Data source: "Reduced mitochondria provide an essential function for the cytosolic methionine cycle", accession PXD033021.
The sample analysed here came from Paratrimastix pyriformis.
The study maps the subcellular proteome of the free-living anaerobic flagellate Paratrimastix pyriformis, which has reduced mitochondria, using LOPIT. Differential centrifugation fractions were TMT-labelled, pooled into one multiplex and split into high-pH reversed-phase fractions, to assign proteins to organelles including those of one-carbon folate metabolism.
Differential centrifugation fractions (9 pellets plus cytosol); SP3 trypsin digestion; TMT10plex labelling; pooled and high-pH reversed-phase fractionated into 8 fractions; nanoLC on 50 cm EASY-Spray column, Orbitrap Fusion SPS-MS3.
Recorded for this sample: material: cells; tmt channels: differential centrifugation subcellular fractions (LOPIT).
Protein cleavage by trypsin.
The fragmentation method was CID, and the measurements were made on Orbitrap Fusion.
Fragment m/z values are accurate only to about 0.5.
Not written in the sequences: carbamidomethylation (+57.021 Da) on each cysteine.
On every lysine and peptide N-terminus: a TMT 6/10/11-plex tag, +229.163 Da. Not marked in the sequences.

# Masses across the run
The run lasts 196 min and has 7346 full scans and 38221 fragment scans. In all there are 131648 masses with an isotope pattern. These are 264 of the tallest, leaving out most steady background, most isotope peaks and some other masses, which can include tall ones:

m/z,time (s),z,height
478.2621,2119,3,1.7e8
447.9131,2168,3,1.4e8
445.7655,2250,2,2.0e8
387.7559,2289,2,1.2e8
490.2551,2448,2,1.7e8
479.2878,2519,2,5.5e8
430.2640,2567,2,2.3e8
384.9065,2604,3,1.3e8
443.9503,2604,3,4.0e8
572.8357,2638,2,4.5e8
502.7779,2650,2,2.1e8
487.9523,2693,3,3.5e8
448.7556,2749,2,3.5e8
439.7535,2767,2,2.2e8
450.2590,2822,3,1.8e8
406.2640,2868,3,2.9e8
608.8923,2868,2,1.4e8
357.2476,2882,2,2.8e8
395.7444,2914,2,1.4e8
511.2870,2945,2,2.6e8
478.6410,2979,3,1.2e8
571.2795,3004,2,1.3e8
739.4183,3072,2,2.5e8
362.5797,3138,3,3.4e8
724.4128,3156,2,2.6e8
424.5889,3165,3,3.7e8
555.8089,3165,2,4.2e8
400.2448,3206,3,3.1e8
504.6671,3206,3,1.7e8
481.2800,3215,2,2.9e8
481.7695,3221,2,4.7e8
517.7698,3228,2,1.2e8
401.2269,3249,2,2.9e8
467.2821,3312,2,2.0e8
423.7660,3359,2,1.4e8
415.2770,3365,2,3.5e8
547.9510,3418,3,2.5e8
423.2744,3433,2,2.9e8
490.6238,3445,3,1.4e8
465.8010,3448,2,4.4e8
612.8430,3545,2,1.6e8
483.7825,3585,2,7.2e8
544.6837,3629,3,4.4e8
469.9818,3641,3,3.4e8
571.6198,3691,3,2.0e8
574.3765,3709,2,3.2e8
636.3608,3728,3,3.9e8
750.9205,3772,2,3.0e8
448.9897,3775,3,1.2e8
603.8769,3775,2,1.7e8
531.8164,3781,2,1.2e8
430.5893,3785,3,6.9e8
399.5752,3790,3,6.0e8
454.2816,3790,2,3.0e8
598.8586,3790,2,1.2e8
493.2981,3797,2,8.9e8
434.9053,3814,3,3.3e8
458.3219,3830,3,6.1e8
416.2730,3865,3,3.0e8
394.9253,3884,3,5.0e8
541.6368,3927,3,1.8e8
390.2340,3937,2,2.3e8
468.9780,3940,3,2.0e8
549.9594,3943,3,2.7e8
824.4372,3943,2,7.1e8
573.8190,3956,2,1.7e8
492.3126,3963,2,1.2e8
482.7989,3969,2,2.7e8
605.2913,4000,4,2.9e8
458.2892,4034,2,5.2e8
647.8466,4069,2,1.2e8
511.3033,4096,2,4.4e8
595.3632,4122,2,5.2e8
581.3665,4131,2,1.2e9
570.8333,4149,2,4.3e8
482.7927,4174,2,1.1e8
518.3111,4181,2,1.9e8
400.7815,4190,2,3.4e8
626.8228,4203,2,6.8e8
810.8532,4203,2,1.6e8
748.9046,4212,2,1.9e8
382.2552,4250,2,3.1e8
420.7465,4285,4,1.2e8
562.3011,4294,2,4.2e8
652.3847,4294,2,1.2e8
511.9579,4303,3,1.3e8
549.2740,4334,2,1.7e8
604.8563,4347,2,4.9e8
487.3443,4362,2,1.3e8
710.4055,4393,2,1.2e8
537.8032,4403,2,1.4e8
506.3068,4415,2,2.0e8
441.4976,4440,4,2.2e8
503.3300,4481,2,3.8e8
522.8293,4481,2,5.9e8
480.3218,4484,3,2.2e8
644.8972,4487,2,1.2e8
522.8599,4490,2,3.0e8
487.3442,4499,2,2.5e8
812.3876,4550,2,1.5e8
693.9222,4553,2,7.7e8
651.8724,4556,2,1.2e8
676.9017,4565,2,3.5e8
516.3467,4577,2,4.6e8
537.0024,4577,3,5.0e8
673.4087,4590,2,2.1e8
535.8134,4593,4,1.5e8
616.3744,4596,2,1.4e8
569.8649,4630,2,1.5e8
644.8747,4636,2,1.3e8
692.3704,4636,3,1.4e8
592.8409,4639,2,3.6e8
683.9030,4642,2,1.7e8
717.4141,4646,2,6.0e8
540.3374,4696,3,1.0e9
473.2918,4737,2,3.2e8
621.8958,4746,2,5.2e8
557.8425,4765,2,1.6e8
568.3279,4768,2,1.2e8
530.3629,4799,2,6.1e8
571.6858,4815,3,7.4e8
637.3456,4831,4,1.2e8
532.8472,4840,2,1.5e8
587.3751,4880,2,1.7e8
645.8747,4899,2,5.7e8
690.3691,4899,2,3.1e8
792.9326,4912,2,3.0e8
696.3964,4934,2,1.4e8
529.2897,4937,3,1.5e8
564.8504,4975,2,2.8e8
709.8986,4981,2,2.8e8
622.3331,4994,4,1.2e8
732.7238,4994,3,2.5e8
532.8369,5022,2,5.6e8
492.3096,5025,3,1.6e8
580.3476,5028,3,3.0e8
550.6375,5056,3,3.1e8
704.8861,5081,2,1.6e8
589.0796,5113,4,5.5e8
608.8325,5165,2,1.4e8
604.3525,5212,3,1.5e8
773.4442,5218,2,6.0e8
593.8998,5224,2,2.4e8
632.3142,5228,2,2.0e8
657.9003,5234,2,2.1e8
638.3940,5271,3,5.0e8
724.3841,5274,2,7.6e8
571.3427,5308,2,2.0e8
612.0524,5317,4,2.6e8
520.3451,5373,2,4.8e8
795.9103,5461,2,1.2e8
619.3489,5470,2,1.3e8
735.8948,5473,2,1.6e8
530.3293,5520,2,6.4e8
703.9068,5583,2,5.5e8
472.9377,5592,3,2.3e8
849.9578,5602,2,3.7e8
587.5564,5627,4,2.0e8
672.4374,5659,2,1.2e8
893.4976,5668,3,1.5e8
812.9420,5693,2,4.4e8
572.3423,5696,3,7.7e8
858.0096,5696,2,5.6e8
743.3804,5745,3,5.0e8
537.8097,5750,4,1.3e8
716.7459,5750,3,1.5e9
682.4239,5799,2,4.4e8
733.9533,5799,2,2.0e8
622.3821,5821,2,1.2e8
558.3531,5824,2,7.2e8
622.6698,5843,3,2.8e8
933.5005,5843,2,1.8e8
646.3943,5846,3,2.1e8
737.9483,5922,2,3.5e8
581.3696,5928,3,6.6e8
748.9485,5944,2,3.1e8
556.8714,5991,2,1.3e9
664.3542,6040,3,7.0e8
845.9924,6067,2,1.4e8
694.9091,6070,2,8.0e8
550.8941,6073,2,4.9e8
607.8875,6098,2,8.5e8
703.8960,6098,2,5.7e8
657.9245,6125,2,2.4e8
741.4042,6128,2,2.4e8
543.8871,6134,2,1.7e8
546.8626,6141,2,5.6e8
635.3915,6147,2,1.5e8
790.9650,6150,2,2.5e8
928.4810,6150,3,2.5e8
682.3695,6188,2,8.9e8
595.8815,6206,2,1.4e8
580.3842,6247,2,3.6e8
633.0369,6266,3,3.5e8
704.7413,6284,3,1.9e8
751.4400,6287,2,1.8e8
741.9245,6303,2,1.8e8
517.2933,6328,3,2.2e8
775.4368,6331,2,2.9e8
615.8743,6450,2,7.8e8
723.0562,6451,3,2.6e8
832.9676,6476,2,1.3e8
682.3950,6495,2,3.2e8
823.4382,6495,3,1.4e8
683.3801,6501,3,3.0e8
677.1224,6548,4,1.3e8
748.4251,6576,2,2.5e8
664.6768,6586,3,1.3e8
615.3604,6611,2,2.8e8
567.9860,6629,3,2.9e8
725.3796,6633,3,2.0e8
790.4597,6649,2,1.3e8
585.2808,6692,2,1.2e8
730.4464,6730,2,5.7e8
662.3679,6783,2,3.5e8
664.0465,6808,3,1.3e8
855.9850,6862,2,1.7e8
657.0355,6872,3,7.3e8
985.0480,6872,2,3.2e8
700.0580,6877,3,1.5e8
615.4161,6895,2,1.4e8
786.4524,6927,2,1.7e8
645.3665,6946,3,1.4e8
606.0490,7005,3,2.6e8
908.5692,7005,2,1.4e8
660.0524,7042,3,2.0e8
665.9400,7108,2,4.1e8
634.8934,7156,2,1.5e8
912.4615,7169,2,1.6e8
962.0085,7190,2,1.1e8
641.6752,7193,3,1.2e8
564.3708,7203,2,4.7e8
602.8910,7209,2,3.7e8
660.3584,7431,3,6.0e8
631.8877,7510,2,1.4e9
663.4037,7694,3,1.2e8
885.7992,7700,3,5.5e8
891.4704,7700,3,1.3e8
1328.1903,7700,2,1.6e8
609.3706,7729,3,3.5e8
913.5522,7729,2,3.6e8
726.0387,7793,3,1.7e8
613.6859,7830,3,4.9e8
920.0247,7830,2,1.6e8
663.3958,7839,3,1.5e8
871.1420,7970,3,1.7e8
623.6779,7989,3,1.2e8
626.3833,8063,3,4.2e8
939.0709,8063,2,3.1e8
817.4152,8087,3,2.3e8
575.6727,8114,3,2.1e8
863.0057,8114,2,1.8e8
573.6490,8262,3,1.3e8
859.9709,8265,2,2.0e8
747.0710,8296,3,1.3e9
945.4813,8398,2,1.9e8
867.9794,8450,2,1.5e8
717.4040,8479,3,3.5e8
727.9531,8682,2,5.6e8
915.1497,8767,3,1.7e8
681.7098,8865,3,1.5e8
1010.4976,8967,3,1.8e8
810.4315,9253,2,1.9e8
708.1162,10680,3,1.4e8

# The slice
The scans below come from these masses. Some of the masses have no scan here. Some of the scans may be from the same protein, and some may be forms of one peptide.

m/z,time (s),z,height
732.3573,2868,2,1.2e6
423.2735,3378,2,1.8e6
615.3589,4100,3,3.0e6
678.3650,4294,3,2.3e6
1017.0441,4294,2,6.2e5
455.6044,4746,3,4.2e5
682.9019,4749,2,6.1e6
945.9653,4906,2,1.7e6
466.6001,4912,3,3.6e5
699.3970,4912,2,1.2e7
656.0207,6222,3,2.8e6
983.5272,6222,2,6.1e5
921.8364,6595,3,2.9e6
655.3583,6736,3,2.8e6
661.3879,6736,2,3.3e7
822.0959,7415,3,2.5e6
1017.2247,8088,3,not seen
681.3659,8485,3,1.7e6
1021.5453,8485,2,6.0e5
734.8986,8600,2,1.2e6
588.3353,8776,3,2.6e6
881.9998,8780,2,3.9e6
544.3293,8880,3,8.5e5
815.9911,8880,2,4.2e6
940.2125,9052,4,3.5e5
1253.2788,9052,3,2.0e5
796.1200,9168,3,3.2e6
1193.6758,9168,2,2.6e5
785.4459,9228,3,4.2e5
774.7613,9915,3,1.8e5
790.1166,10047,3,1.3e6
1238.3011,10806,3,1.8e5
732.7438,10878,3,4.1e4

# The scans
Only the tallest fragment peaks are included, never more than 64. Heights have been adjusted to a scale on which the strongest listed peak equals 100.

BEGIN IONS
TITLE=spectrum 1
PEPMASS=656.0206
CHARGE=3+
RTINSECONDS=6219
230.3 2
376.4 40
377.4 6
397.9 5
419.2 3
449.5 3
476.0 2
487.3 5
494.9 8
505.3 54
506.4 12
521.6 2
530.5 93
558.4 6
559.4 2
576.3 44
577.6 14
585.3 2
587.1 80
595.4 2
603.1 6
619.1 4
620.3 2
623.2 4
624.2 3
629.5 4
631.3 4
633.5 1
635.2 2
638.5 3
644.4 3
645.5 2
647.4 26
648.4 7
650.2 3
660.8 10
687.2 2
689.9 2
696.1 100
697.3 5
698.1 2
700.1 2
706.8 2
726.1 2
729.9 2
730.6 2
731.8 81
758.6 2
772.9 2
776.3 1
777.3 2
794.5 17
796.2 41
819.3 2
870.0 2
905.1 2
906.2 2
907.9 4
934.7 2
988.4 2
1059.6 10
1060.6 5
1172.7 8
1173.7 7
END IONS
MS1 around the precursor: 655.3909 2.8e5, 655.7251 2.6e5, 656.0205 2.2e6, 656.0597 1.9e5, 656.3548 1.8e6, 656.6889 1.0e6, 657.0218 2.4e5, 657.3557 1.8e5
Proposed sequence: NLQDCQALFAAEK (confidence 99%)
From: Adenylate kinase 7 (PAPYR_3531, A0ABQ8UMS1)
Peak identities: y1+ 376.4, y1+ M+1 377.4, y5++ 397.9, y2-H2O+ 487.3, b6++ 494.9, y2+ 505.3, y2+ M+1 506.4, b7++ 530.5, y3-H2O+ 558.4, y3+ 576.3, b8++ 587.1, y4-H2O+ 629.5, y4+ 647.4, y4+ M+1 648.4, precursor-H2O+++ 650.2, b9++ 660.8, b10++ 696.1, b11++ 731.8, y5+ 794.5, b12++ 796.2, b7+ 1059.6, b7+ M+1 1060.6, b8+ 1172.7, b8+ M+1 1173.7

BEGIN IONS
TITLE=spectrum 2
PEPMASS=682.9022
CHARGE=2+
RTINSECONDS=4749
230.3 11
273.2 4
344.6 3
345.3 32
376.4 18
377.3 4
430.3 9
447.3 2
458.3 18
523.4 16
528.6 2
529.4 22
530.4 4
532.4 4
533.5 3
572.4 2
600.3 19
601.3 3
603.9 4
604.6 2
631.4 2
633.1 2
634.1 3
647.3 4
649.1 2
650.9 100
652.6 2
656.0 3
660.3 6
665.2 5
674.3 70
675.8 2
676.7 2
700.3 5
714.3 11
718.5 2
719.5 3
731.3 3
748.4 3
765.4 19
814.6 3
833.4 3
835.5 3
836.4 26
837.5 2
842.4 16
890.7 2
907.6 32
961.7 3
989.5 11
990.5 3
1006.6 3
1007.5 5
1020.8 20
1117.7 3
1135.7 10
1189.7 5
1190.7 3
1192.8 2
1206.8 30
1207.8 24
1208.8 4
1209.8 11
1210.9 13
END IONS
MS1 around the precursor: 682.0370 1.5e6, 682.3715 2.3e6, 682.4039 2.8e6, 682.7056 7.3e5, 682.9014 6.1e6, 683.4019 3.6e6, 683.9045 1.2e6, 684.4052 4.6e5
Proposed sequence: DIAANQFK (confidence 99%)
From: Dolichyl-diphosphooligosaccharide--protein glycosyltransferase subunit 1 (PAPYR_1777, A0ABQ8UTC9)
Peak identities: b1+ 345.3, y1+ 376.4, y1+ M+1 377.3, a2+ 430.3, b2+ 458.3, y2+ 523.4, b3+ 529.4, b3+ M+1 530.4, b4+ 600.3, b4+ M+1 601.3, precursor-H2O++ 674.3, b5+ 714.3, y4-NH3+ 748.4, y4+ 765.4, y5+ 836.4, y5+ M+1 837.5, b6+ 842.4, y6+ 907.6, b7+ 989.5, b7+ M+1 990.5, y7+ 1020.8

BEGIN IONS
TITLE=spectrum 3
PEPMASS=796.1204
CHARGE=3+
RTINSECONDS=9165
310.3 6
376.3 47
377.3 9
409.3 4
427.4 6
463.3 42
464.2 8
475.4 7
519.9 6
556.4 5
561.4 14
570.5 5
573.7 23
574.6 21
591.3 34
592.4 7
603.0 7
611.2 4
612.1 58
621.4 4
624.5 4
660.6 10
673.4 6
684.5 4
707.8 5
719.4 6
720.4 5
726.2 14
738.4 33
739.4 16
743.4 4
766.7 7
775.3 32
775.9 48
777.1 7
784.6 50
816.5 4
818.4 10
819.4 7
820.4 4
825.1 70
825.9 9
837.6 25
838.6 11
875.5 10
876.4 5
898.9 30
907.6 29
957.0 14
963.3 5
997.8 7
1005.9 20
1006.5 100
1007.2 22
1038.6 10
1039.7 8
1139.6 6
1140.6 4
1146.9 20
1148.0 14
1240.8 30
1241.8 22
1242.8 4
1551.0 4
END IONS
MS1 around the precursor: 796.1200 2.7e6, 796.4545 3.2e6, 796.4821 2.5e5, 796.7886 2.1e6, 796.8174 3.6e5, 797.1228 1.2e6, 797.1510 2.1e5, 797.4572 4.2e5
Proposed sequence: VDFQVGYTTPLVVFQSK (confidence 99%)
From: Dolichyl-diphosphooligosaccharide--protein glycosyltransferase subunit 1 (PAPYR_1777, A0ABQ8UTC9)
Peak identities: y1+ 376.3, y1+ M+1 377.3, y2+ 463.3, y2+ M+1 464.2, b8-H2O++ 561.4, b8++ 570.5, y8++ 573.7, y3+ or b3+ 591.3, b9-H2O++ 612.1, y9++ 624.5, b10-H2O++ 660.6, b4+ 719.4, b11++ 726.2, y4+ 738.4, y4+ M+1 739.4, b12++ 775.3, b5+ 818.4, b13++ 825.1, y5+ 837.6, y5+ M+1 838.6, b6+ 875.5, b6+ M+1 876.4, y14++ or b14++ 898.9, b16++ 1006.5, b7+ 1038.6, b7+ M+1 1039.7, b8+ 1139.6, b8+ M+1 1140.6, y8+ 1146.9, y8+ M+1 1148.0, b9+ 1240.8, b9+ M+1 1241.8

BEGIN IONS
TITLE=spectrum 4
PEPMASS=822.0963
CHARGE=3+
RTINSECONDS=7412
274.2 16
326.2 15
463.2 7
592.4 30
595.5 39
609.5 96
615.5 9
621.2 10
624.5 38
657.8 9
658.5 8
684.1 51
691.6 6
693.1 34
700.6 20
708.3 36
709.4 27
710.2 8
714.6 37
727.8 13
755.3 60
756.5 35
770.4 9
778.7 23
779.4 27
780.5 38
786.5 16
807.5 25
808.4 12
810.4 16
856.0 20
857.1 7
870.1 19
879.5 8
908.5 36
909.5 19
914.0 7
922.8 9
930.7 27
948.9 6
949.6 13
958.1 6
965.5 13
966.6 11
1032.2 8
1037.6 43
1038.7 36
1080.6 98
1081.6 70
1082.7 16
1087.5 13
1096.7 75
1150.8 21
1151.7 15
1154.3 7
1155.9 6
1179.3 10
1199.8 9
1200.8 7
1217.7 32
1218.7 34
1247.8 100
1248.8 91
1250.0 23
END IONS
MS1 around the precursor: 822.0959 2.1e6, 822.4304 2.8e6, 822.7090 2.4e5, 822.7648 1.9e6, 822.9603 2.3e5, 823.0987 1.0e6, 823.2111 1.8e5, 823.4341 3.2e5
Proposed sequence: SFQYPLDHPIETVSAFEVR (confidence 99%)
From: Dolichyl-diphosphooligosaccharide--protein glycosyltransferase subunit 1 (PAPYR_1777, A0ABQ8UTC9)
Peak identities: y2+ 274.2, b3+ 592.4, b8++ 609.5, y5+ 621.2, y11++ 624.5, b9++ 657.8, y12++ 693.1, y6+ 708.3, b10++ 714.6, b4+ 755.3, b4+ M+1 756.5, b11++ 778.7, y7+ 807.5, y7+ M+1 808.4, b13-H2O++ 870.1, b13++ 879.5, y8+ 908.5, y8+ M+1 909.5, b14++ 922.8, b15-H2O++ 948.9, b15++ 958.1, b6+ 965.5, y9+ 1037.6, y9+ M+1 1038.7, b7+ 1080.6, b7+ M+1 1081.6, y10+ 1150.8, y10+ M+1 1151.7, b8-H2O+ 1199.8, b8-H2O+ M+1 1200.8, b8+ 1217.7, y11+ 1247.8, y11+ M+1 1248.8

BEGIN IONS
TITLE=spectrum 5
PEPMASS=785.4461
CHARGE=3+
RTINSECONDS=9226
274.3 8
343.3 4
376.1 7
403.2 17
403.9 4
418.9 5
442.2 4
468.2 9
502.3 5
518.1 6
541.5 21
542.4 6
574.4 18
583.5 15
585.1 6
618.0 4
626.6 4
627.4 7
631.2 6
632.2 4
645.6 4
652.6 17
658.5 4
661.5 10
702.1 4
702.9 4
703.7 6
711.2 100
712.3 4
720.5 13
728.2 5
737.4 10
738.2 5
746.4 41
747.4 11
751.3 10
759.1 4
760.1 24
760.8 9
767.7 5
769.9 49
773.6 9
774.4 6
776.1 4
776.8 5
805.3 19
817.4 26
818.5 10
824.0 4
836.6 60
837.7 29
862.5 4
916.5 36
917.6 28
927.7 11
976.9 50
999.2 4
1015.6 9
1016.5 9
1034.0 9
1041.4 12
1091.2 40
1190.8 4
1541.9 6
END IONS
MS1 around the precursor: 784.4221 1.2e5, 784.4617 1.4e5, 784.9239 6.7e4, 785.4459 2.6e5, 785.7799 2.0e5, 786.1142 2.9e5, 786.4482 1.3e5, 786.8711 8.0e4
Proposed sequence: LVVPVVPTMSSVVADEVEVR (confidence 99%)
From: Dolichyl-diphosphooligosaccharide--protein glycosyltransferase subunit 1 (PAPYR_1777, A0ABQ8UTC9)
Peak identities: y2+ 274.3, b1+ 343.3, y3+ 403.2, b2+ 442.2, y4+ 502.3, b3+ 541.5, b3+ M+1 542.4, b9++ 583.5, b10-H2O++ 618.0, y5+ 631.2, y13++ or b12-H2O++ 711.2, y6+ 746.4, y6+ M+1 747.4, y14++ 760.1, b13-H2O++ 760.8, b13++ 769.9, b14++ 805.3, y7+ 817.4, y7+ M+1 818.5, b6+ 836.6, b6+ M+1 837.7, b15++ 862.5, y8+ 916.5, b17++ 976.9, y9+ 1015.6, b18++ 1041.4

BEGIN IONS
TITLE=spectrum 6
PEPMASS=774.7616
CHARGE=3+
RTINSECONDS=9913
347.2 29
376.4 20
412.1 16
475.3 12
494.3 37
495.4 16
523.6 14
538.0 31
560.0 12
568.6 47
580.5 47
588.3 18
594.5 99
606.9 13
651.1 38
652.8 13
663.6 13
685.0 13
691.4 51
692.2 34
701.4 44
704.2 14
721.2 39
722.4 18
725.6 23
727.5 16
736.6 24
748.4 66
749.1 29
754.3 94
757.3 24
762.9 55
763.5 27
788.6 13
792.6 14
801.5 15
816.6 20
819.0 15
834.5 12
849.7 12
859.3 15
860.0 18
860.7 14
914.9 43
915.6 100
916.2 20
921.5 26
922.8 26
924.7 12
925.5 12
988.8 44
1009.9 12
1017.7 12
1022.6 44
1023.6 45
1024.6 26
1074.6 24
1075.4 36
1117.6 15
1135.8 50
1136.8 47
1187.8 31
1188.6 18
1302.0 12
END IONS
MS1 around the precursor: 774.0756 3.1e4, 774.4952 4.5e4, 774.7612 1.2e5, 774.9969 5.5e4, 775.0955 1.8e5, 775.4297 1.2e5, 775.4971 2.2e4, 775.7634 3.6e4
Proposed sequence: QYGLGPN[Deamidated]GGILTSLNLFATR (confidence 90%); else Q[Deamidated]YGLGPNGGILTSLNLFATR (confidence 5%)
Positional isomers that this scan does not fully resolve.
From: GPN-loop GTPase 1 (PAPYR_3078, A0ABQ8UQP3)
Peak identities, assuming the first: y3+ 347.2, y4+ 494.3, y4+ M+1 495.4, y10++ 568.6, b10++ 594.5, b11++ 651.1, b4+ 691.4, b12++ 701.4, y6+ 721.2, y6+ M+1 722.4, b5+ 748.4, b14-H2O++ 792.6, b14++ 801.5, y16++ 816.6, y7+ 834.5, b15-H2O++ 849.7, b16++ 914.9, y8+ 921.5, b17++ 988.8, b8+ 1017.7, y9+ 1022.6, b9+ or b19++ 1074.6, y10+ 1135.8, b10+ 1187.8, b10+ M+1 1188.6

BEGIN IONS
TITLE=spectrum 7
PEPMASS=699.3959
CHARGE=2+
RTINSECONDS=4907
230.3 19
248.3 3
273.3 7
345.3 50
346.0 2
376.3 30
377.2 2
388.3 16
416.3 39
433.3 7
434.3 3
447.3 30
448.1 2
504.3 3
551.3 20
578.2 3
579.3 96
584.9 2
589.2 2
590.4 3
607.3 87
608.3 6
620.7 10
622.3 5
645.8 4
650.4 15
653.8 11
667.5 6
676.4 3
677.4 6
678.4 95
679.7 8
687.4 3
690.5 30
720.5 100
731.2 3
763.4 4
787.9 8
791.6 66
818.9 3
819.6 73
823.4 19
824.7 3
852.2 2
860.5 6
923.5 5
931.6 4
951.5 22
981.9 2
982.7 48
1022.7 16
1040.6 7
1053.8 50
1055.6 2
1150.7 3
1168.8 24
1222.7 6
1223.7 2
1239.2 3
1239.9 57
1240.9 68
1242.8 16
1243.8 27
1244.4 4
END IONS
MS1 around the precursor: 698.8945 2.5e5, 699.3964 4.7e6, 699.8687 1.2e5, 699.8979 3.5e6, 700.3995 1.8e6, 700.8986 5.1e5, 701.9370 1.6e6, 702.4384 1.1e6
Proposed sequence: DAYVICAK (confidence 99%)
From: Dolichyl-diphosphooligosaccharide--protein glycosyltransferase subunit 1 (PAPYR_1777, A0ABQ8UTC9)
Peak identities: b1+ 345.3, y1+ 376.3, y1+ M+1 377.2, a2+ 388.3, b2+ 416.3, y2+ 447.3, a3+ 551.3, b3+ 579.3, y3-NH3+ 590.4, y3+ 607.3, y3+ M+1 608.3, a4+ 650.4, b4+ 678.4, precursor-H2O++ 690.5, y4+ 720.5, b5+ 791.6, y5+ 819.6, b6+ 951.5, y6+ 982.7, b7+ 1022.7, y7+ 1053.8

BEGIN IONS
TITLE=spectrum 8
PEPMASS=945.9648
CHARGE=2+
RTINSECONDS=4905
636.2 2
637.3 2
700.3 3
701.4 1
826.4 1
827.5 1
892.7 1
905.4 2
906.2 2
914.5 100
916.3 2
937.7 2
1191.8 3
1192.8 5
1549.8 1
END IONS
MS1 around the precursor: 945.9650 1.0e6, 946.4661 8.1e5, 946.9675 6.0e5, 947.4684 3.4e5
Proposed sequence: LGGAAQVSYDYNTM[Oxidation]R (confidence 60%)
From: Dolichyl-diphosphooligosaccharide--protein glycosyltransferase subunit 1 (PAPYR_1777, A0ABQ8UTC9), if the peptide is right
Peak identities: y5+ 700.3, y5+ M+1 701.4, b10+ 1191.8

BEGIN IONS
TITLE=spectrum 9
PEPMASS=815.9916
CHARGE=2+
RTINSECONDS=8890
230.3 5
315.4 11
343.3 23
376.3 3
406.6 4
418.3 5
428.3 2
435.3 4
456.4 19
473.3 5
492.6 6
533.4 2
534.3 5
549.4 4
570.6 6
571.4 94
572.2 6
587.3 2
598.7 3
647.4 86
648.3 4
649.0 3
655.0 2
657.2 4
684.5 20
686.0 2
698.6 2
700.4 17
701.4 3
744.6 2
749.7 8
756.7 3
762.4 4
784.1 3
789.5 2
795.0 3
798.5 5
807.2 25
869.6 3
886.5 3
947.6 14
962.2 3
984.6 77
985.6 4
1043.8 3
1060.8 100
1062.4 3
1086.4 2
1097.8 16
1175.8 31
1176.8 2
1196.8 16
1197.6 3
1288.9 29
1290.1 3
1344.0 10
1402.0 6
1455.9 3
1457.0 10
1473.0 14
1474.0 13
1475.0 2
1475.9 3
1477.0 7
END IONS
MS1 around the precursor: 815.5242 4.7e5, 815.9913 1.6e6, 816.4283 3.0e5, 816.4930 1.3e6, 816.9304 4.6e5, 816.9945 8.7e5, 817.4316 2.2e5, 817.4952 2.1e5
Proposed sequence: LIDIQGDIVFIR (confidence 99%)
From: Dolichyl-diphosphooligosaccharide--protein glycosyltransferase subunit 1 (PAPYR_1777, A0ABQ8UTC9)
Peak identities: a1+ 315.4, b1+ 343.3, y3-NH3+ 418.3, y3+ 435.3, b2+ 456.4, y4+ 534.3, b3+ 571.4, b3+ M+1 572.2, y5+ 647.4, y5+ M+1 648.3, b4+ 684.5, y6-H2O+ 744.6, y6+ 762.4, precursor-H2O++ 807.2, b6+ 869.6, y8+ 947.6, b7+ 984.6, b7+ M+1 985.6, y9-NH3+ 1043.8, y9+ 1060.8, b8+ 1097.8, y10+ 1175.8, y10+ M+1 1176.8, b9+ 1196.8, y11+ 1288.9, b10+ 1344.0, b11+ 1457.0

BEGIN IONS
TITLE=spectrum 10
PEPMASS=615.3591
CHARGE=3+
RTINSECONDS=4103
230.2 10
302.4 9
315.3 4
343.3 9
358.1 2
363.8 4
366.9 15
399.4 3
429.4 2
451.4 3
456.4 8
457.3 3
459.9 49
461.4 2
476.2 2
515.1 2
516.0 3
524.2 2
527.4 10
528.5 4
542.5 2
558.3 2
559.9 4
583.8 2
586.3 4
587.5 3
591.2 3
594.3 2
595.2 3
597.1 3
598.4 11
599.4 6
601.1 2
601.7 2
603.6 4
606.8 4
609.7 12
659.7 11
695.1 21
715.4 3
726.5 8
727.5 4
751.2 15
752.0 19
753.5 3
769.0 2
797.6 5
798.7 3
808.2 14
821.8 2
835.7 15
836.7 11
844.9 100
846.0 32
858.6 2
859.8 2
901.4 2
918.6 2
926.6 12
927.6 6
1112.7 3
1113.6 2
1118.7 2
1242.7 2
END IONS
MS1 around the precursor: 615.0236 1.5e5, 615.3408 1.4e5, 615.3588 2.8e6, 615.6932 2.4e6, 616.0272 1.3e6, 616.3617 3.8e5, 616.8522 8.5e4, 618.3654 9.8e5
Proposed sequence: LLAAQAEGEEAKR (confidence 99%)
From: tRNA (Guanine-N(7)-)-methyltransferase subunit TRM82 (PAPYR_9392, A0ABQ8U8L1)
Peak identities: y3++ 302.4, a1+ 315.3, b1+ 343.3, y4++ 366.9, b6++ 399.4, b2+ 456.4, b2+ M+1 457.3, y6++ 459.9, b3+ 527.4, b3+ M+1 528.5, y8++ 559.9, b4+ 598.4, b4+ M+1 599.4, y3+ 603.6, precursor-H2O+++ 609.7, y10++ 659.7, y11++ 695.1, y4-NH3+ 715.4, b5+ 726.5, b5+ M+1 727.5, y12++ 751.2, b6+ 797.6, b6+ M+1 798.7, b12++ 835.7, y6+ 918.6, b7+ 926.6, b7+ M+1 927.6, b9+ 1112.7, b9+ M+1 1113.6, y8+ 1118.7

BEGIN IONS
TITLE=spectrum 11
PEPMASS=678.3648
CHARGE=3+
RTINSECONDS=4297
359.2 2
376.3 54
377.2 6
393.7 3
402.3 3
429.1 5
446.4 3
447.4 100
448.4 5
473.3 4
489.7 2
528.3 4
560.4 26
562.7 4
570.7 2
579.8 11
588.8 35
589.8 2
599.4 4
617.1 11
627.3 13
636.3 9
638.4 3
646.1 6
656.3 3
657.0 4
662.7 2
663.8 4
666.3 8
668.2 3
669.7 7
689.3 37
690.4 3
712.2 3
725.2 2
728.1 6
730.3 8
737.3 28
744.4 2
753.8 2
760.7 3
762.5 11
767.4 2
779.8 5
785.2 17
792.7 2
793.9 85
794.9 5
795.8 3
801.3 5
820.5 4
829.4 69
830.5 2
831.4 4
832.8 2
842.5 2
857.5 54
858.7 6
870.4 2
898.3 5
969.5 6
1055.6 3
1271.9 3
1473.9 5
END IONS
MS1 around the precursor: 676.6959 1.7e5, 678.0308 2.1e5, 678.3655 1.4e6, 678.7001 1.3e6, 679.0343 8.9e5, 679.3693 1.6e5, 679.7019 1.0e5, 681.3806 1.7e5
Proposed sequence: ATASEPAPTSESDIAK (confidence 99%)
From: Dolichyl-diphosphooligosaccharide--protein glycosyltransferase subunit 1 (PAPYR_1777, A0ABQ8UTC9)
Peak identities: y1+ 376.3, y1+ M+1 377.2, b2+ 402.3, y6++ 446.4, y2+ 447.4, y2+ M+1 448.4, b3+ 473.3, b9++ 528.3, y3+ or b4+ 560.4, y9-H2O++ 579.8, y9++ 588.8, b11-H2O++ 627.3, b11++ 636.3, b5+ 689.3, b5+ M+1 690.4, b13++ or y12++ 737.3, y5-H2O+ 744.4, y5+ 762.5, b14-H2O++ 785.2, b14++ 793.9, b15++ 829.4, b7+ 857.5, b7+ M+1 858.7, b9+ 1055.6, y12+ 1473.9

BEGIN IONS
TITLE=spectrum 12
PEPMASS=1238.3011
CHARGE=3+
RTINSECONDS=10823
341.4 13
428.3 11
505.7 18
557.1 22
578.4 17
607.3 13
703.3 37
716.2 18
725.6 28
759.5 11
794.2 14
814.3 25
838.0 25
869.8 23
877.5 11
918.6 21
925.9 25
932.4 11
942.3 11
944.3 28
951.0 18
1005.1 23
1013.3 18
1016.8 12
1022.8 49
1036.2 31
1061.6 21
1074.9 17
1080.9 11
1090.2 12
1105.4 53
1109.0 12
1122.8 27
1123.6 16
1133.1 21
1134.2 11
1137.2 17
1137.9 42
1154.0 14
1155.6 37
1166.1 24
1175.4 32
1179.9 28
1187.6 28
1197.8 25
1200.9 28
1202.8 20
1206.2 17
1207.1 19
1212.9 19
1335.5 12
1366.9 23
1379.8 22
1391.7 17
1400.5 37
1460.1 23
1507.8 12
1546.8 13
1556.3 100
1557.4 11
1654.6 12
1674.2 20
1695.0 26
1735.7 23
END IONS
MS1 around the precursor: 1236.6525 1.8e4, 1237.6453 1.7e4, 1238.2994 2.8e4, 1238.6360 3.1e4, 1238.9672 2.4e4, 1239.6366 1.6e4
Proposed sequence: none found

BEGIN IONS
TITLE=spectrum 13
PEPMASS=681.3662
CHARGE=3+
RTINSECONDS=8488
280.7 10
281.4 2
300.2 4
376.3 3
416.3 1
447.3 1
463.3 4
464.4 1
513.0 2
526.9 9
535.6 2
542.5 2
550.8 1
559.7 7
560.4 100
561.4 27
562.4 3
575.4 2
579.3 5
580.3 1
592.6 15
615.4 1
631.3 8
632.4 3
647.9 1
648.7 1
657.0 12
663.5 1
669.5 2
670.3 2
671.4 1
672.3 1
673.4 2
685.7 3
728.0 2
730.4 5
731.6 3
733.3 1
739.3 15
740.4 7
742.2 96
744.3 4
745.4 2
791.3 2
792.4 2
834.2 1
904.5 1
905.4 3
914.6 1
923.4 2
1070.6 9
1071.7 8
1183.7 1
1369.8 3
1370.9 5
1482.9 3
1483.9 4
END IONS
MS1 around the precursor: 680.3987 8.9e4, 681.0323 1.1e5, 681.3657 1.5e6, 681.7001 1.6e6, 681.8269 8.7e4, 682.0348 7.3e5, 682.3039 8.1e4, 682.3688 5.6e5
Proposed sequence: WYCPSFLEGLPSK (confidence 99%)
From: Adenylate kinase 7 (PAPYR_3531, A0ABQ8UMS1)
Peak identities: y3++ 280.7, y1+ 376.3, y2+ 463.3, y2+ M+1 464.4, b6-H2O++ 526.9, y3-H2O+ 542.5, y3+ or y8++ 560.4, b2+ 579.3, b2+ M+1 580.3, b7++ 592.6, b8++ 657.0, y4+ 673.4, y5+ 730.4, y5+ M+1 731.6, b3+ 739.3, b3+ M+1 740.4, b10++ 742.2, b5-H2O+ 905.4, b5+ 923.4, b6+ 1070.6, b9+ 1369.8, b10+ 1482.9

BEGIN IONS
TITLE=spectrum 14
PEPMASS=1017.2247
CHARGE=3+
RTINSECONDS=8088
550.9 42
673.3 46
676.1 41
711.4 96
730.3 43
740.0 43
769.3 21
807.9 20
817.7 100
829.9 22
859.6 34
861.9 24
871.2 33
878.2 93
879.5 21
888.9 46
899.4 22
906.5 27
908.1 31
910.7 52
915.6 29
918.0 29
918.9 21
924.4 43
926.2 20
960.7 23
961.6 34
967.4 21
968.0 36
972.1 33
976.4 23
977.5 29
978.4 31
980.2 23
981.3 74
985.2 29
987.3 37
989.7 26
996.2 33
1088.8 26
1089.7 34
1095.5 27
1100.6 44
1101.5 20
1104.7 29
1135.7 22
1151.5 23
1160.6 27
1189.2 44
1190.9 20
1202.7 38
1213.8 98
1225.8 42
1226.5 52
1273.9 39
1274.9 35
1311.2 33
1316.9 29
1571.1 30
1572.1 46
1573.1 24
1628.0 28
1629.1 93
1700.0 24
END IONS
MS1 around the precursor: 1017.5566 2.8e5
Proposed sequence: QASVDEQLLHAGPTVALLTSDVNVVSR via the M+1 peak (confidence 99%)
From: Adenylate kinase 7 (PAPYR_3531, A0ABQ8UMS1)
Peak identities: y6+ 673.3, b10++ 676.1, b11++ 711.4, b5+ 730.3, b12++ 740.0, b14-H2O++ 829.9, b6+ 859.6, b15-H2O++ 879.5, b15++ 888.9, b16++ 924.4, y9+ 976.4, b7+ 987.3, y10+ 1089.7, y21++ 1095.5, b8+ 1100.6, b8+ M+1 1101.5, y22++ 1160.6, y11+ 1202.7, b9+ 1213.8, y12+ 1273.9, y12+ M+1 1274.9, y15+ 1571.1, y16+ 1628.0

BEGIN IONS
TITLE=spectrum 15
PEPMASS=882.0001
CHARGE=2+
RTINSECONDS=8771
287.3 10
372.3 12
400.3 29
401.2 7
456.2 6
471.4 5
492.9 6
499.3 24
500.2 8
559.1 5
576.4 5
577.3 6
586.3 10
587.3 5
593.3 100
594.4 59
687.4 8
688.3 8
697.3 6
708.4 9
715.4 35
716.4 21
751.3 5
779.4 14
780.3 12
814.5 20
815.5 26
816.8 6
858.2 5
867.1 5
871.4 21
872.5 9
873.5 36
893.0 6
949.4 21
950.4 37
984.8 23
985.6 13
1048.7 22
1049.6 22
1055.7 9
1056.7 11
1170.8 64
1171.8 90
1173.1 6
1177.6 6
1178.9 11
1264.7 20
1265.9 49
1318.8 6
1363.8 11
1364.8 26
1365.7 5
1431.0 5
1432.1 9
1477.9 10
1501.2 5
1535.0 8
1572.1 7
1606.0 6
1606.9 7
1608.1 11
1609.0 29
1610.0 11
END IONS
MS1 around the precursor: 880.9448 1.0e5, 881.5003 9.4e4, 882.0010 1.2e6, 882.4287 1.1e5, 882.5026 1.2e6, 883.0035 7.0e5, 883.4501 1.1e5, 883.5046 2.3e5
Proposed sequence: GLVSEVGLADFLSAR (confidence 99%)
From: Tryptophanyl-tRNA synthetase (PAPYR_6245, A0ABQ8UFU8)
Peak identities: b1+ 287.3, a2+ 372.3, b2+ 400.3, b2+ M+1 401.2, a3+ 471.4, b3+ 499.3, b3+ M+1 500.2, y5-NH3+ 576.4, b4+ 586.3, b4+ M+1 587.3, y5+ 593.3, a5+ 687.4, b5-H2O+ 697.3, y6+ 708.4, b5+ 715.4, b5+ M+1 716.4, y7+ 779.4, b6+ 814.5, b7+ 871.4, b7+ M+1 872.5, y9+ 949.4, b8+ 984.8, b8+ M+1 985.6, y10+ 1048.7, b9+ 1055.7, b10+ 1170.8, y11+ 1177.6, y12+ 1264.7, y13+ 1363.8, b12+ 1431.0

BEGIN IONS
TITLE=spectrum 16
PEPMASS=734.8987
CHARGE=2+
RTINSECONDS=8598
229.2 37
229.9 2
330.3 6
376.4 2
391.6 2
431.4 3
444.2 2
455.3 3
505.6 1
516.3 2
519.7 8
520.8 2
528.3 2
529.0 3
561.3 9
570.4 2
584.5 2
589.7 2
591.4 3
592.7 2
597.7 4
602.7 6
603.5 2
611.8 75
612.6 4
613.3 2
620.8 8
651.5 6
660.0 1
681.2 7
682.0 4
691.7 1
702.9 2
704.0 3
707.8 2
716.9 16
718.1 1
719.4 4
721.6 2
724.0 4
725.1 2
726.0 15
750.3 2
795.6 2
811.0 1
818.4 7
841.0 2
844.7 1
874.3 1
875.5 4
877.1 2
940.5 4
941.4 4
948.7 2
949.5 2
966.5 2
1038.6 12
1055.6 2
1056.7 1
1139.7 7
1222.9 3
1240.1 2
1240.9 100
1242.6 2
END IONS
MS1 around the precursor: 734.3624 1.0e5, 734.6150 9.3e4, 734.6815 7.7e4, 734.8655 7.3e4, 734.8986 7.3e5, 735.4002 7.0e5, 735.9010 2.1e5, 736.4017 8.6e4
Compared with scan 3, the neutral mass is about 917.56 Da lighter. Recurring here: that scan's b4+, b6+, b7+, b8+ and b9+. Moved by the same mass: that scan's y8+ to 229.2 (y2+ here).
Proposed sequence: VDFQVGYTTPL (confidence 99%)
From: Dolichyl-diphosphooligosaccharide--protein glycosyltransferase subunit 1 (PAPYR_1777, A0ABQ8UTC9)
Peak identities: y2+ 229.2, y3+ 330.3, y4+ 431.4, b3+ 591.4, y6+ 651.5, b4+ 719.4, precursor-H2O++ 726.0, b6+ 875.5, b7+ 1038.6, b8+ 1139.7, b9+ 1240.9

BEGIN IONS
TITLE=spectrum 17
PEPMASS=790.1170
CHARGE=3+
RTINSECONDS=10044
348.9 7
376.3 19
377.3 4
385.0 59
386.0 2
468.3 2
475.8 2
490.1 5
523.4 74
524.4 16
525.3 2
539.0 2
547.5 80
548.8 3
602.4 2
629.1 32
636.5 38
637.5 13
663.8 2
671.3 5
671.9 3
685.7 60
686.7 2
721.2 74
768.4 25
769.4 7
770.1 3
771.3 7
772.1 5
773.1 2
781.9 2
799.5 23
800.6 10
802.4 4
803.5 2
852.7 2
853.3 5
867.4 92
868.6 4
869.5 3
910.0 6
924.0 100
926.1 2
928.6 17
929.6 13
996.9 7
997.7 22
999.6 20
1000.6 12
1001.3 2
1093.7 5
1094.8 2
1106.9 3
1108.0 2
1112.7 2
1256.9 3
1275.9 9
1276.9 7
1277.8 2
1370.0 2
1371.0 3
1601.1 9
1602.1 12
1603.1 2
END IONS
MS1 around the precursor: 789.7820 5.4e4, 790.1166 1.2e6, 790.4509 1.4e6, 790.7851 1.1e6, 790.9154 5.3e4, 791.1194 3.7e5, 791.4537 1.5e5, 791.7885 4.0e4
Proposed sequence: VRPADPIDYLAEYLFK (confidence 99%)
From: Adenylate kinase 7 (PAPYR_3531, A0ABQ8UMS1)
Peak identities: y1+ 376.3, y1+ M+1 377.3, b5++ 385.0, b7++ 490.1, y2+ 523.4, y2+ M+1 524.4, b8++ 547.5, b9++ 629.1, y3+ 636.5, y3+ M+1 637.5, b10++ 685.7, b11++ 721.2, b5+ 768.4, b5+ M+1 769.4, y4+ 799.5, y4+ M+1 800.6, b13++ 867.4, b14++ 924.0, y5+ 928.6, y5+ M+1 929.6, y6+ 999.6, y6+ M+1 1000.6, b8+ 1093.7, b8+ M+1 1094.8, y7+ 1112.7, y8+ 1275.9, y8+ M+1 1276.9

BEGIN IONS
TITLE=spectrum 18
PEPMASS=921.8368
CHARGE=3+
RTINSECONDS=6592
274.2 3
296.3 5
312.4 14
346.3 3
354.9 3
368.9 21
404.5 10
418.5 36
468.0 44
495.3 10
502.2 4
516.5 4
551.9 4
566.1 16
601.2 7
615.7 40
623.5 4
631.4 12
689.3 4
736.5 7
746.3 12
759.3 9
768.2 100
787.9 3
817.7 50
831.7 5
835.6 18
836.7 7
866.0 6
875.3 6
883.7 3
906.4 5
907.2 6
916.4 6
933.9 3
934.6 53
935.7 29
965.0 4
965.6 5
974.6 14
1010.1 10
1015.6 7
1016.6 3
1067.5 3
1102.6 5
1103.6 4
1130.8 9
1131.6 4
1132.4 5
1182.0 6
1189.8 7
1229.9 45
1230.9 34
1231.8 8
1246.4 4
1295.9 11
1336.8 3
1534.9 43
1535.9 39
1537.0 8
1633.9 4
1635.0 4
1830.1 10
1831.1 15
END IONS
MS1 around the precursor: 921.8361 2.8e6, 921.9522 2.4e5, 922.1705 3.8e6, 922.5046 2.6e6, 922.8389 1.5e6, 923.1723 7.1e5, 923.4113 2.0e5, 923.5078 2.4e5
Compared with scan 5, this peptide measures about 409.17 Da heavier. Recurring here: that scan's y2+, y4+, y5+, y6+ and y9+. Shifted by that mass, divided by the ion's charge: scan 5's b9++ to 787.9 (b13++ here), b14++ to 1010.1 (b18++ here).
Proposed sequence: GAHQLVVPVVPTM[Oxidation]SSVVADEVEVR (confidence 99%)
From: Dolichyl-diphosphooligosaccharide--protein glycosyltransferase subunit 1 (PAPYR_1777, A0ABQ8UTC9)
Peak identities: y2+ 274.2, b4++ 312.4, b5++ 368.9, b6++ 418.5, b7++ 468.0, b3+ 495.3, y4+ 502.2, b8++ 516.5, y10++ 551.9, b9++ 566.1, b10++ 615.7, b4+ 623.5, y5+ 631.4, b5+ 736.5, y6+ 746.3, y14-H2O++ or y14-NH3++ 759.3, y14++ 768.2, b13++ 787.9, y15++ or y7+ 817.7, b14++ 831.7, b6+ 835.6, b6+ M+1 836.7, b15-H2O++ 866.0, b15++ 875.3, b7+ 934.6, b7+ M+1 935.7, b18++ 1010.1, y9+ 1015.6, y9+ M+1 1016.6, y10+ 1102.6, y10+ M+1 1103.6, b9+ 1130.8, y11+ 1189.8, b10+ 1229.9, b10+ M+1 1230.9, y12+ 1336.8, y14+ 1534.9, y14+ M+1 1535.9, y15+ 1633.9, y15+ M+1 1635.0, y17+ 1830.1, b16-NH3+ 1831.1

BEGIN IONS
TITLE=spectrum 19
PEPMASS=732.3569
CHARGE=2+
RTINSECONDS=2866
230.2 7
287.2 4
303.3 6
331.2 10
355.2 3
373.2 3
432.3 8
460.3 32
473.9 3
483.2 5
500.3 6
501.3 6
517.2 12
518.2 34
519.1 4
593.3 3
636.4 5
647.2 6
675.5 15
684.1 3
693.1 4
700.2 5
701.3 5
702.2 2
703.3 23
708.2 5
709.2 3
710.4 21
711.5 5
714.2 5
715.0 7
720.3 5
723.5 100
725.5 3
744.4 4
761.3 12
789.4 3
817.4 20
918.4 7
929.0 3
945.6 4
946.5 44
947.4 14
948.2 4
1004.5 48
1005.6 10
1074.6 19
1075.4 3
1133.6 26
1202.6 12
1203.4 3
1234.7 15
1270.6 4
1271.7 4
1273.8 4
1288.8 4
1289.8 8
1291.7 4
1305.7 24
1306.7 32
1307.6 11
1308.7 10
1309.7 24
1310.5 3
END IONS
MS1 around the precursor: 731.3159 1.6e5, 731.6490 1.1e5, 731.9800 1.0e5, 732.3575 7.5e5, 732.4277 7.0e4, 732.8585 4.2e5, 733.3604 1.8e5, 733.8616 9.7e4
Proposed sequence: TEGWNEQQSR (confidence 99%)
From: Calponin-homology (CH) domain-containing protein (PAPYR_4786, A0ABQ8UJ58)
Peak identities: a1+ 303.3, b1+ 331.2, y3-NH3+ 373.2, a2+ 432.3, b2+ 460.3, b3+ 517.2, y4+ 518.2, y4+ M+1 519.1, a4+ 675.5, b4+ 703.3, precursor-H2O++ 723.5, y6-NH3+ 744.4, y6+ 761.3, b5+ 817.4, b6+ 946.5, y7+ 947.4, y7+ M+1 948.2, y8+ 1004.5, y8+ M+1 1005.6, b7+ 1074.6, y9+ 1133.6, b8+ 1202.6, b9-H2O+ 1271.7, b9+ 1289.8

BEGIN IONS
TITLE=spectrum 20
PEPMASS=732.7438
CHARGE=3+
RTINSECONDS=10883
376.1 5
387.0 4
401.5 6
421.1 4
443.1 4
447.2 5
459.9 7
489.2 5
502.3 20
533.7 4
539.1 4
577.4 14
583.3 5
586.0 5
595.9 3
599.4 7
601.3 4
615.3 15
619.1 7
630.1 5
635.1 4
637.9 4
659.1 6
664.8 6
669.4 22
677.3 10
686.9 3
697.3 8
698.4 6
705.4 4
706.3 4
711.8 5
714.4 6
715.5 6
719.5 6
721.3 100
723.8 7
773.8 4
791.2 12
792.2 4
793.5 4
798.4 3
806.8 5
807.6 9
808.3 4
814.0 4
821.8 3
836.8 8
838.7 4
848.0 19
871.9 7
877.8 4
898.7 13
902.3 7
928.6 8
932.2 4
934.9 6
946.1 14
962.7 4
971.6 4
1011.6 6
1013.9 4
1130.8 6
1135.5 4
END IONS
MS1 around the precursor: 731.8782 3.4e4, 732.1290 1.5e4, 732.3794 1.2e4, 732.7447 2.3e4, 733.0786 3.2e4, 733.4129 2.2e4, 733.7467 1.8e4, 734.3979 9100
Proposed sequence: IFSAASEMSDSLLITLIR (confidence 90%)
From: Calponin-homology (CH) domain-containing protein (PAPYR_4786, A0ABQ8UJ58)
Peak identities: y3+ 401.5, y4+ 502.3, b3+ or b9++ 577.4, y5+ 615.3, b11-H2O++ 669.4, b5+ 719.5, b13++ 791.2, b14++ 848.0, b15++ 898.7, y8+ 928.6, b16-H2O++ 946.1, y10+ 1130.8

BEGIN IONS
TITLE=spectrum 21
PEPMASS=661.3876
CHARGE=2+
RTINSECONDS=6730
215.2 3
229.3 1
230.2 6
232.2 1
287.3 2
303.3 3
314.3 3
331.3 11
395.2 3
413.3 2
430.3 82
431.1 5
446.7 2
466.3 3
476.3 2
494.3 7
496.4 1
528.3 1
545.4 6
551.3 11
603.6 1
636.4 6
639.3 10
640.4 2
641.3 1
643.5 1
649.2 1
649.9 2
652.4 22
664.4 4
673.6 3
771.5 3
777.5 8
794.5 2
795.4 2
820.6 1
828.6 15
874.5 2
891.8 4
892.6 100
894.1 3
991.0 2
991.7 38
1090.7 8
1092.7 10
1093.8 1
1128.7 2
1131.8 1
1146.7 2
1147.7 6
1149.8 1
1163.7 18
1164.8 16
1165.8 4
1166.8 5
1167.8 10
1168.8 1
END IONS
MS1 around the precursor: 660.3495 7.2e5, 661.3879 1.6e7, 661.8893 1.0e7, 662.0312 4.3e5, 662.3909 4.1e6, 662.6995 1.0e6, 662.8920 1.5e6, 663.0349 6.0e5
Proposed sequence: TYGLLDVVGR (confidence 99%)
From: Dolichyl-diphosphooligosaccharide--protein glycosyltransferase subunit 1 (PAPYR_1777, A0ABQ8UTC9)
Peak identities: y2-NH3+ 215.2, y2+ 232.2, a1+ 303.3, y3-NH3+ 314.3, y3+ or b1+ 331.3, y4+ 430.3, y4+ M+1 431.1, a2+ 466.3, b2+ 494.3, y5+ 545.4, b3+ 551.3, a4+ 636.4, precursor-H2O++ 652.4, b4+ 664.4, y7+ 771.5, b5+ 777.5, y8+ 828.6, b6+ 892.6, y9+ 991.7, b8+ 1090.7, b9+ 1147.7

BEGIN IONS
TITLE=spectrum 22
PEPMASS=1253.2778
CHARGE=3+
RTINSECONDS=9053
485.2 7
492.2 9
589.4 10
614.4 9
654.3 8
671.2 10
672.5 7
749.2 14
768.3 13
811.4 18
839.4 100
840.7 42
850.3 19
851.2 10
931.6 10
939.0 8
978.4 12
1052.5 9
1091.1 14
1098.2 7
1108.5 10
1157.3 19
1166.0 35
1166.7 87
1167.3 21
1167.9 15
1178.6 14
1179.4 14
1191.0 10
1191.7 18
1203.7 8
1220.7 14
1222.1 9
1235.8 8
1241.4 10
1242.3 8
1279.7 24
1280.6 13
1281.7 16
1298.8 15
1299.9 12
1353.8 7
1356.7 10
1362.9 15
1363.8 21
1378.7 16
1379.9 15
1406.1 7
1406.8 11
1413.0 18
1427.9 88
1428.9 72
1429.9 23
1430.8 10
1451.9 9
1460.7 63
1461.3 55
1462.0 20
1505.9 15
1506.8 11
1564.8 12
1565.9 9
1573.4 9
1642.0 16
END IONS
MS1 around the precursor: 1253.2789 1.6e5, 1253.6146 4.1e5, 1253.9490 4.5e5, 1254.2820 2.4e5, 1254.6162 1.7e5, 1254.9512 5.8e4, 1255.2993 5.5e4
Proposed sequence: IAAEGPAPPPPAEPPCLGELWVTAEQTGTDDDAR (confidence 90%)
From: tRNA (Guanine-N(7)-)-methyltransferase subunit TRM82 (PAPYR_9392, A0ABQ8U8L1)
Peak identities: b3+ 485.2, b4+ 614.4, y7+ 749.2, b7+ or y15++ 839.4, y8+ 850.3, y8+ M+1 851.2, y9+ 978.4, y21-H2O++ 1157.3, y21++ 1166.0, y11+ 1178.6, b21++ 1191.0, y12+ 1279.7, y12+ M+1 1280.6, b12+ 1298.8, b12+ M+1 1299.9, y13+ 1378.7, y13+ M+1 1379.9, b13+ 1427.9, b13+ M+1 1428.9, y27++ 1460.7, y14+ 1564.8, y14+ M+1 1565.9, b30++ 1642.0

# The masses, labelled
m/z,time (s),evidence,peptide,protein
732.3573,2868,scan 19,TEGWNEQQSR,Calponin-homology (CH) domain-containing protein (A0ABQ8UJ58)
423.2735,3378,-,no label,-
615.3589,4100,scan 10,LLAAQAEGEEAKR,tRNA (Guanine-N(7)-)-methyltransferase subunit TRM82 (A0ABQ8U8L1)
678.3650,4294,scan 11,ATASEPAPTSESDIAK,Dolichyl-diphosphooligosaccharide--protein glycosyltransferase subunit 1 (A0ABQ8UTC9)
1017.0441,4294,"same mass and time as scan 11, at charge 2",ATASEPAPTSESDIAK,Dolichyl-diphosphooligosaccharide--protein glycosyltransferase subunit 1 (A0ABQ8UTC9)
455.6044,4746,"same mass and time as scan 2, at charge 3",DIAANQFK,Dolichyl-diphosphooligosaccharide--protein glycosyltransferase subunit 1 (A0ABQ8UTC9)
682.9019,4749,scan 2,DIAANQFK,Dolichyl-diphosphooligosaccharide--protein glycosyltransferase subunit 1 (A0ABQ8UTC9)
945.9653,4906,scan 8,LGGAAQVSYDYNTM[Oxidation]R (uncertain),"Dolichyl-diphosphooligosaccharide--protein glycosyltransferase subunit 1 (A0ABQ8UTC9), if the peptide is right"
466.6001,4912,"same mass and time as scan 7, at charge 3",DAYVICAK,Dolichyl-diphosphooligosaccharide--protein glycosyltransferase subunit 1 (A0ABQ8UTC9)
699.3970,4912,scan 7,DAYVICAK,Dolichyl-diphosphooligosaccharide--protein glycosyltransferase subunit 1 (A0ABQ8UTC9)
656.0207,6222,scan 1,NLQDCQALFAAEK,Adenylate kinase 7 (A0ABQ8UMS1)
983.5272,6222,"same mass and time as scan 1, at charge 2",NLQDCQALFAAEK,Adenylate kinase 7 (A0ABQ8UMS1)
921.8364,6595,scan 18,GAHQLVVPVVPTM[Oxidation]SSVVADEVEVR,Dolichyl-diphosphooligosaccharide--protein glycosyltransferase subunit 1 (A0ABQ8UTC9)
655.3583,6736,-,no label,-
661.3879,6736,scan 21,TYGLLDVVGR,Dolichyl-diphosphooligosaccharide--protein glycosyltransferase subunit 1 (A0ABQ8UTC9)
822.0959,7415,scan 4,SFQYPLDHPIETVSAFEVR,Dolichyl-diphosphooligosaccharide--protein glycosyltransferase subunit 1 (A0ABQ8UTC9)
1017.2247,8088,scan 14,QASVDEQLLHAGPTVALLTSDVNVVSR via the M+1 peak,Adenylate kinase 7 (A0ABQ8UMS1)
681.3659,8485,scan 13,WYCPSFLEGLPSK,Adenylate kinase 7 (A0ABQ8UMS1)
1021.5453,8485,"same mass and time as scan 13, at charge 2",WYCPSFLEGLPSK,Adenylate kinase 7 (A0ABQ8UMS1)
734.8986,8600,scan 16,VDFQVGYTTPL,Dolichyl-diphosphooligosaccharide--protein glycosyltransferase subunit 1 (A0ABQ8UTC9)
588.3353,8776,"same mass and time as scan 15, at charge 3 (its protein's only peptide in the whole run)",GLVSEVGLADFLSAR,Tryptophanyl-tRNA synthetase (A0ABQ8UFU8) (rests on one peptide)
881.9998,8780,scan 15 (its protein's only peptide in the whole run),GLVSEVGLADFLSAR,Tryptophanyl-tRNA synthetase (A0ABQ8UFU8) (rests on one peptide)
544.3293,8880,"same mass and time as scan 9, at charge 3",LIDIQGDIVFIR,Dolichyl-diphosphooligosaccharide--protein glycosyltransferase subunit 1 (A0ABQ8UTC9)
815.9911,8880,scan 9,LIDIQGDIVFIR,Dolichyl-diphosphooligosaccharide--protein glycosyltransferase subunit 1 (A0ABQ8UTC9)
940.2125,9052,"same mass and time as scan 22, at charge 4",IAAEGPAPPPPAEPPCLGELWVTAEQTGTDDDAR,tRNA (Guanine-N(7)-)-methyltransferase subunit TRM82 (A0ABQ8U8L1)
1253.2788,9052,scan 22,IAAEGPAPPPPAEPPCLGELWVTAEQTGTDDDAR,tRNA (Guanine-N(7)-)-methyltransferase subunit TRM82 (A0ABQ8U8L1)
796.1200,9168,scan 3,VDFQVGYTTPLVVFQSK,Dolichyl-diphosphooligosaccharide--protein glycosyltransferase subunit 1 (A0ABQ8UTC9)
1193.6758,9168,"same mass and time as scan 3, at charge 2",VDFQVGYTTPLVVFQSK,Dolichyl-diphosphooligosaccharide--protein glycosyltransferase subunit 1 (A0ABQ8UTC9)
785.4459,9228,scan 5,LVVPVVPTMSSVVADEVEVR,Dolichyl-diphosphooligosaccharide--protein glycosyltransferase subunit 1 (A0ABQ8UTC9)
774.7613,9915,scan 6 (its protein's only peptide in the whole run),QYGLGPN[Deamidated]GGILTSLNLFATR (site uncertain),GPN-loop GTPase 1 (A0ABQ8UQP3) (rests on one peptide)
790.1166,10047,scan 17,VRPADPIDYLAEYLFK,Adenylate kinase 7 (A0ABQ8UMS1)
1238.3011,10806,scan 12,no label,-
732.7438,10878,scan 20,IFSAASEMSDSLLITLIR,Calponin-homology (CH) domain-containing protein (A0ABQ8UJ58)

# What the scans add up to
- Scans 1, 13, 14 and 17: 4 peptides of Adenylate kinase 7 (PAPYR_3531, A0ABQ8UMS1). These scans cover residues 274-300, 315-327, 417-429 and 637-652 of its 667 residues.
- Scans 2, 3, 4, 5, 7, 9, 11, 16, 18 and 21: 10 peptides of Dolichyl-diphosphooligosaccharide--protein glycosyltransferase subunit 1 (PAPYR_1777, A0ABQ8UTC9). These scans cover residues 84-95, 110-128, 238-245, 361-377, 384-407, 434-443 and 593-616 of its 754 residues. Scan 8 may belong here too.
- Scans 10 and 22: 2 peptides of tRNA (Guanine-N(7)-)-methyltransferase subunit TRM82 (PAPYR_9392, A0ABQ8U8L1). These scans cover residues 478-511 and 613-625 of its 668 residues.
- Scans 19 and 20: 2 peptides of Calponin-homology (CH) domain-containing protein (PAPYR_4786, A0ABQ8UJ58). These scans cover residues 105-114 and 133-150 of its 303 residues.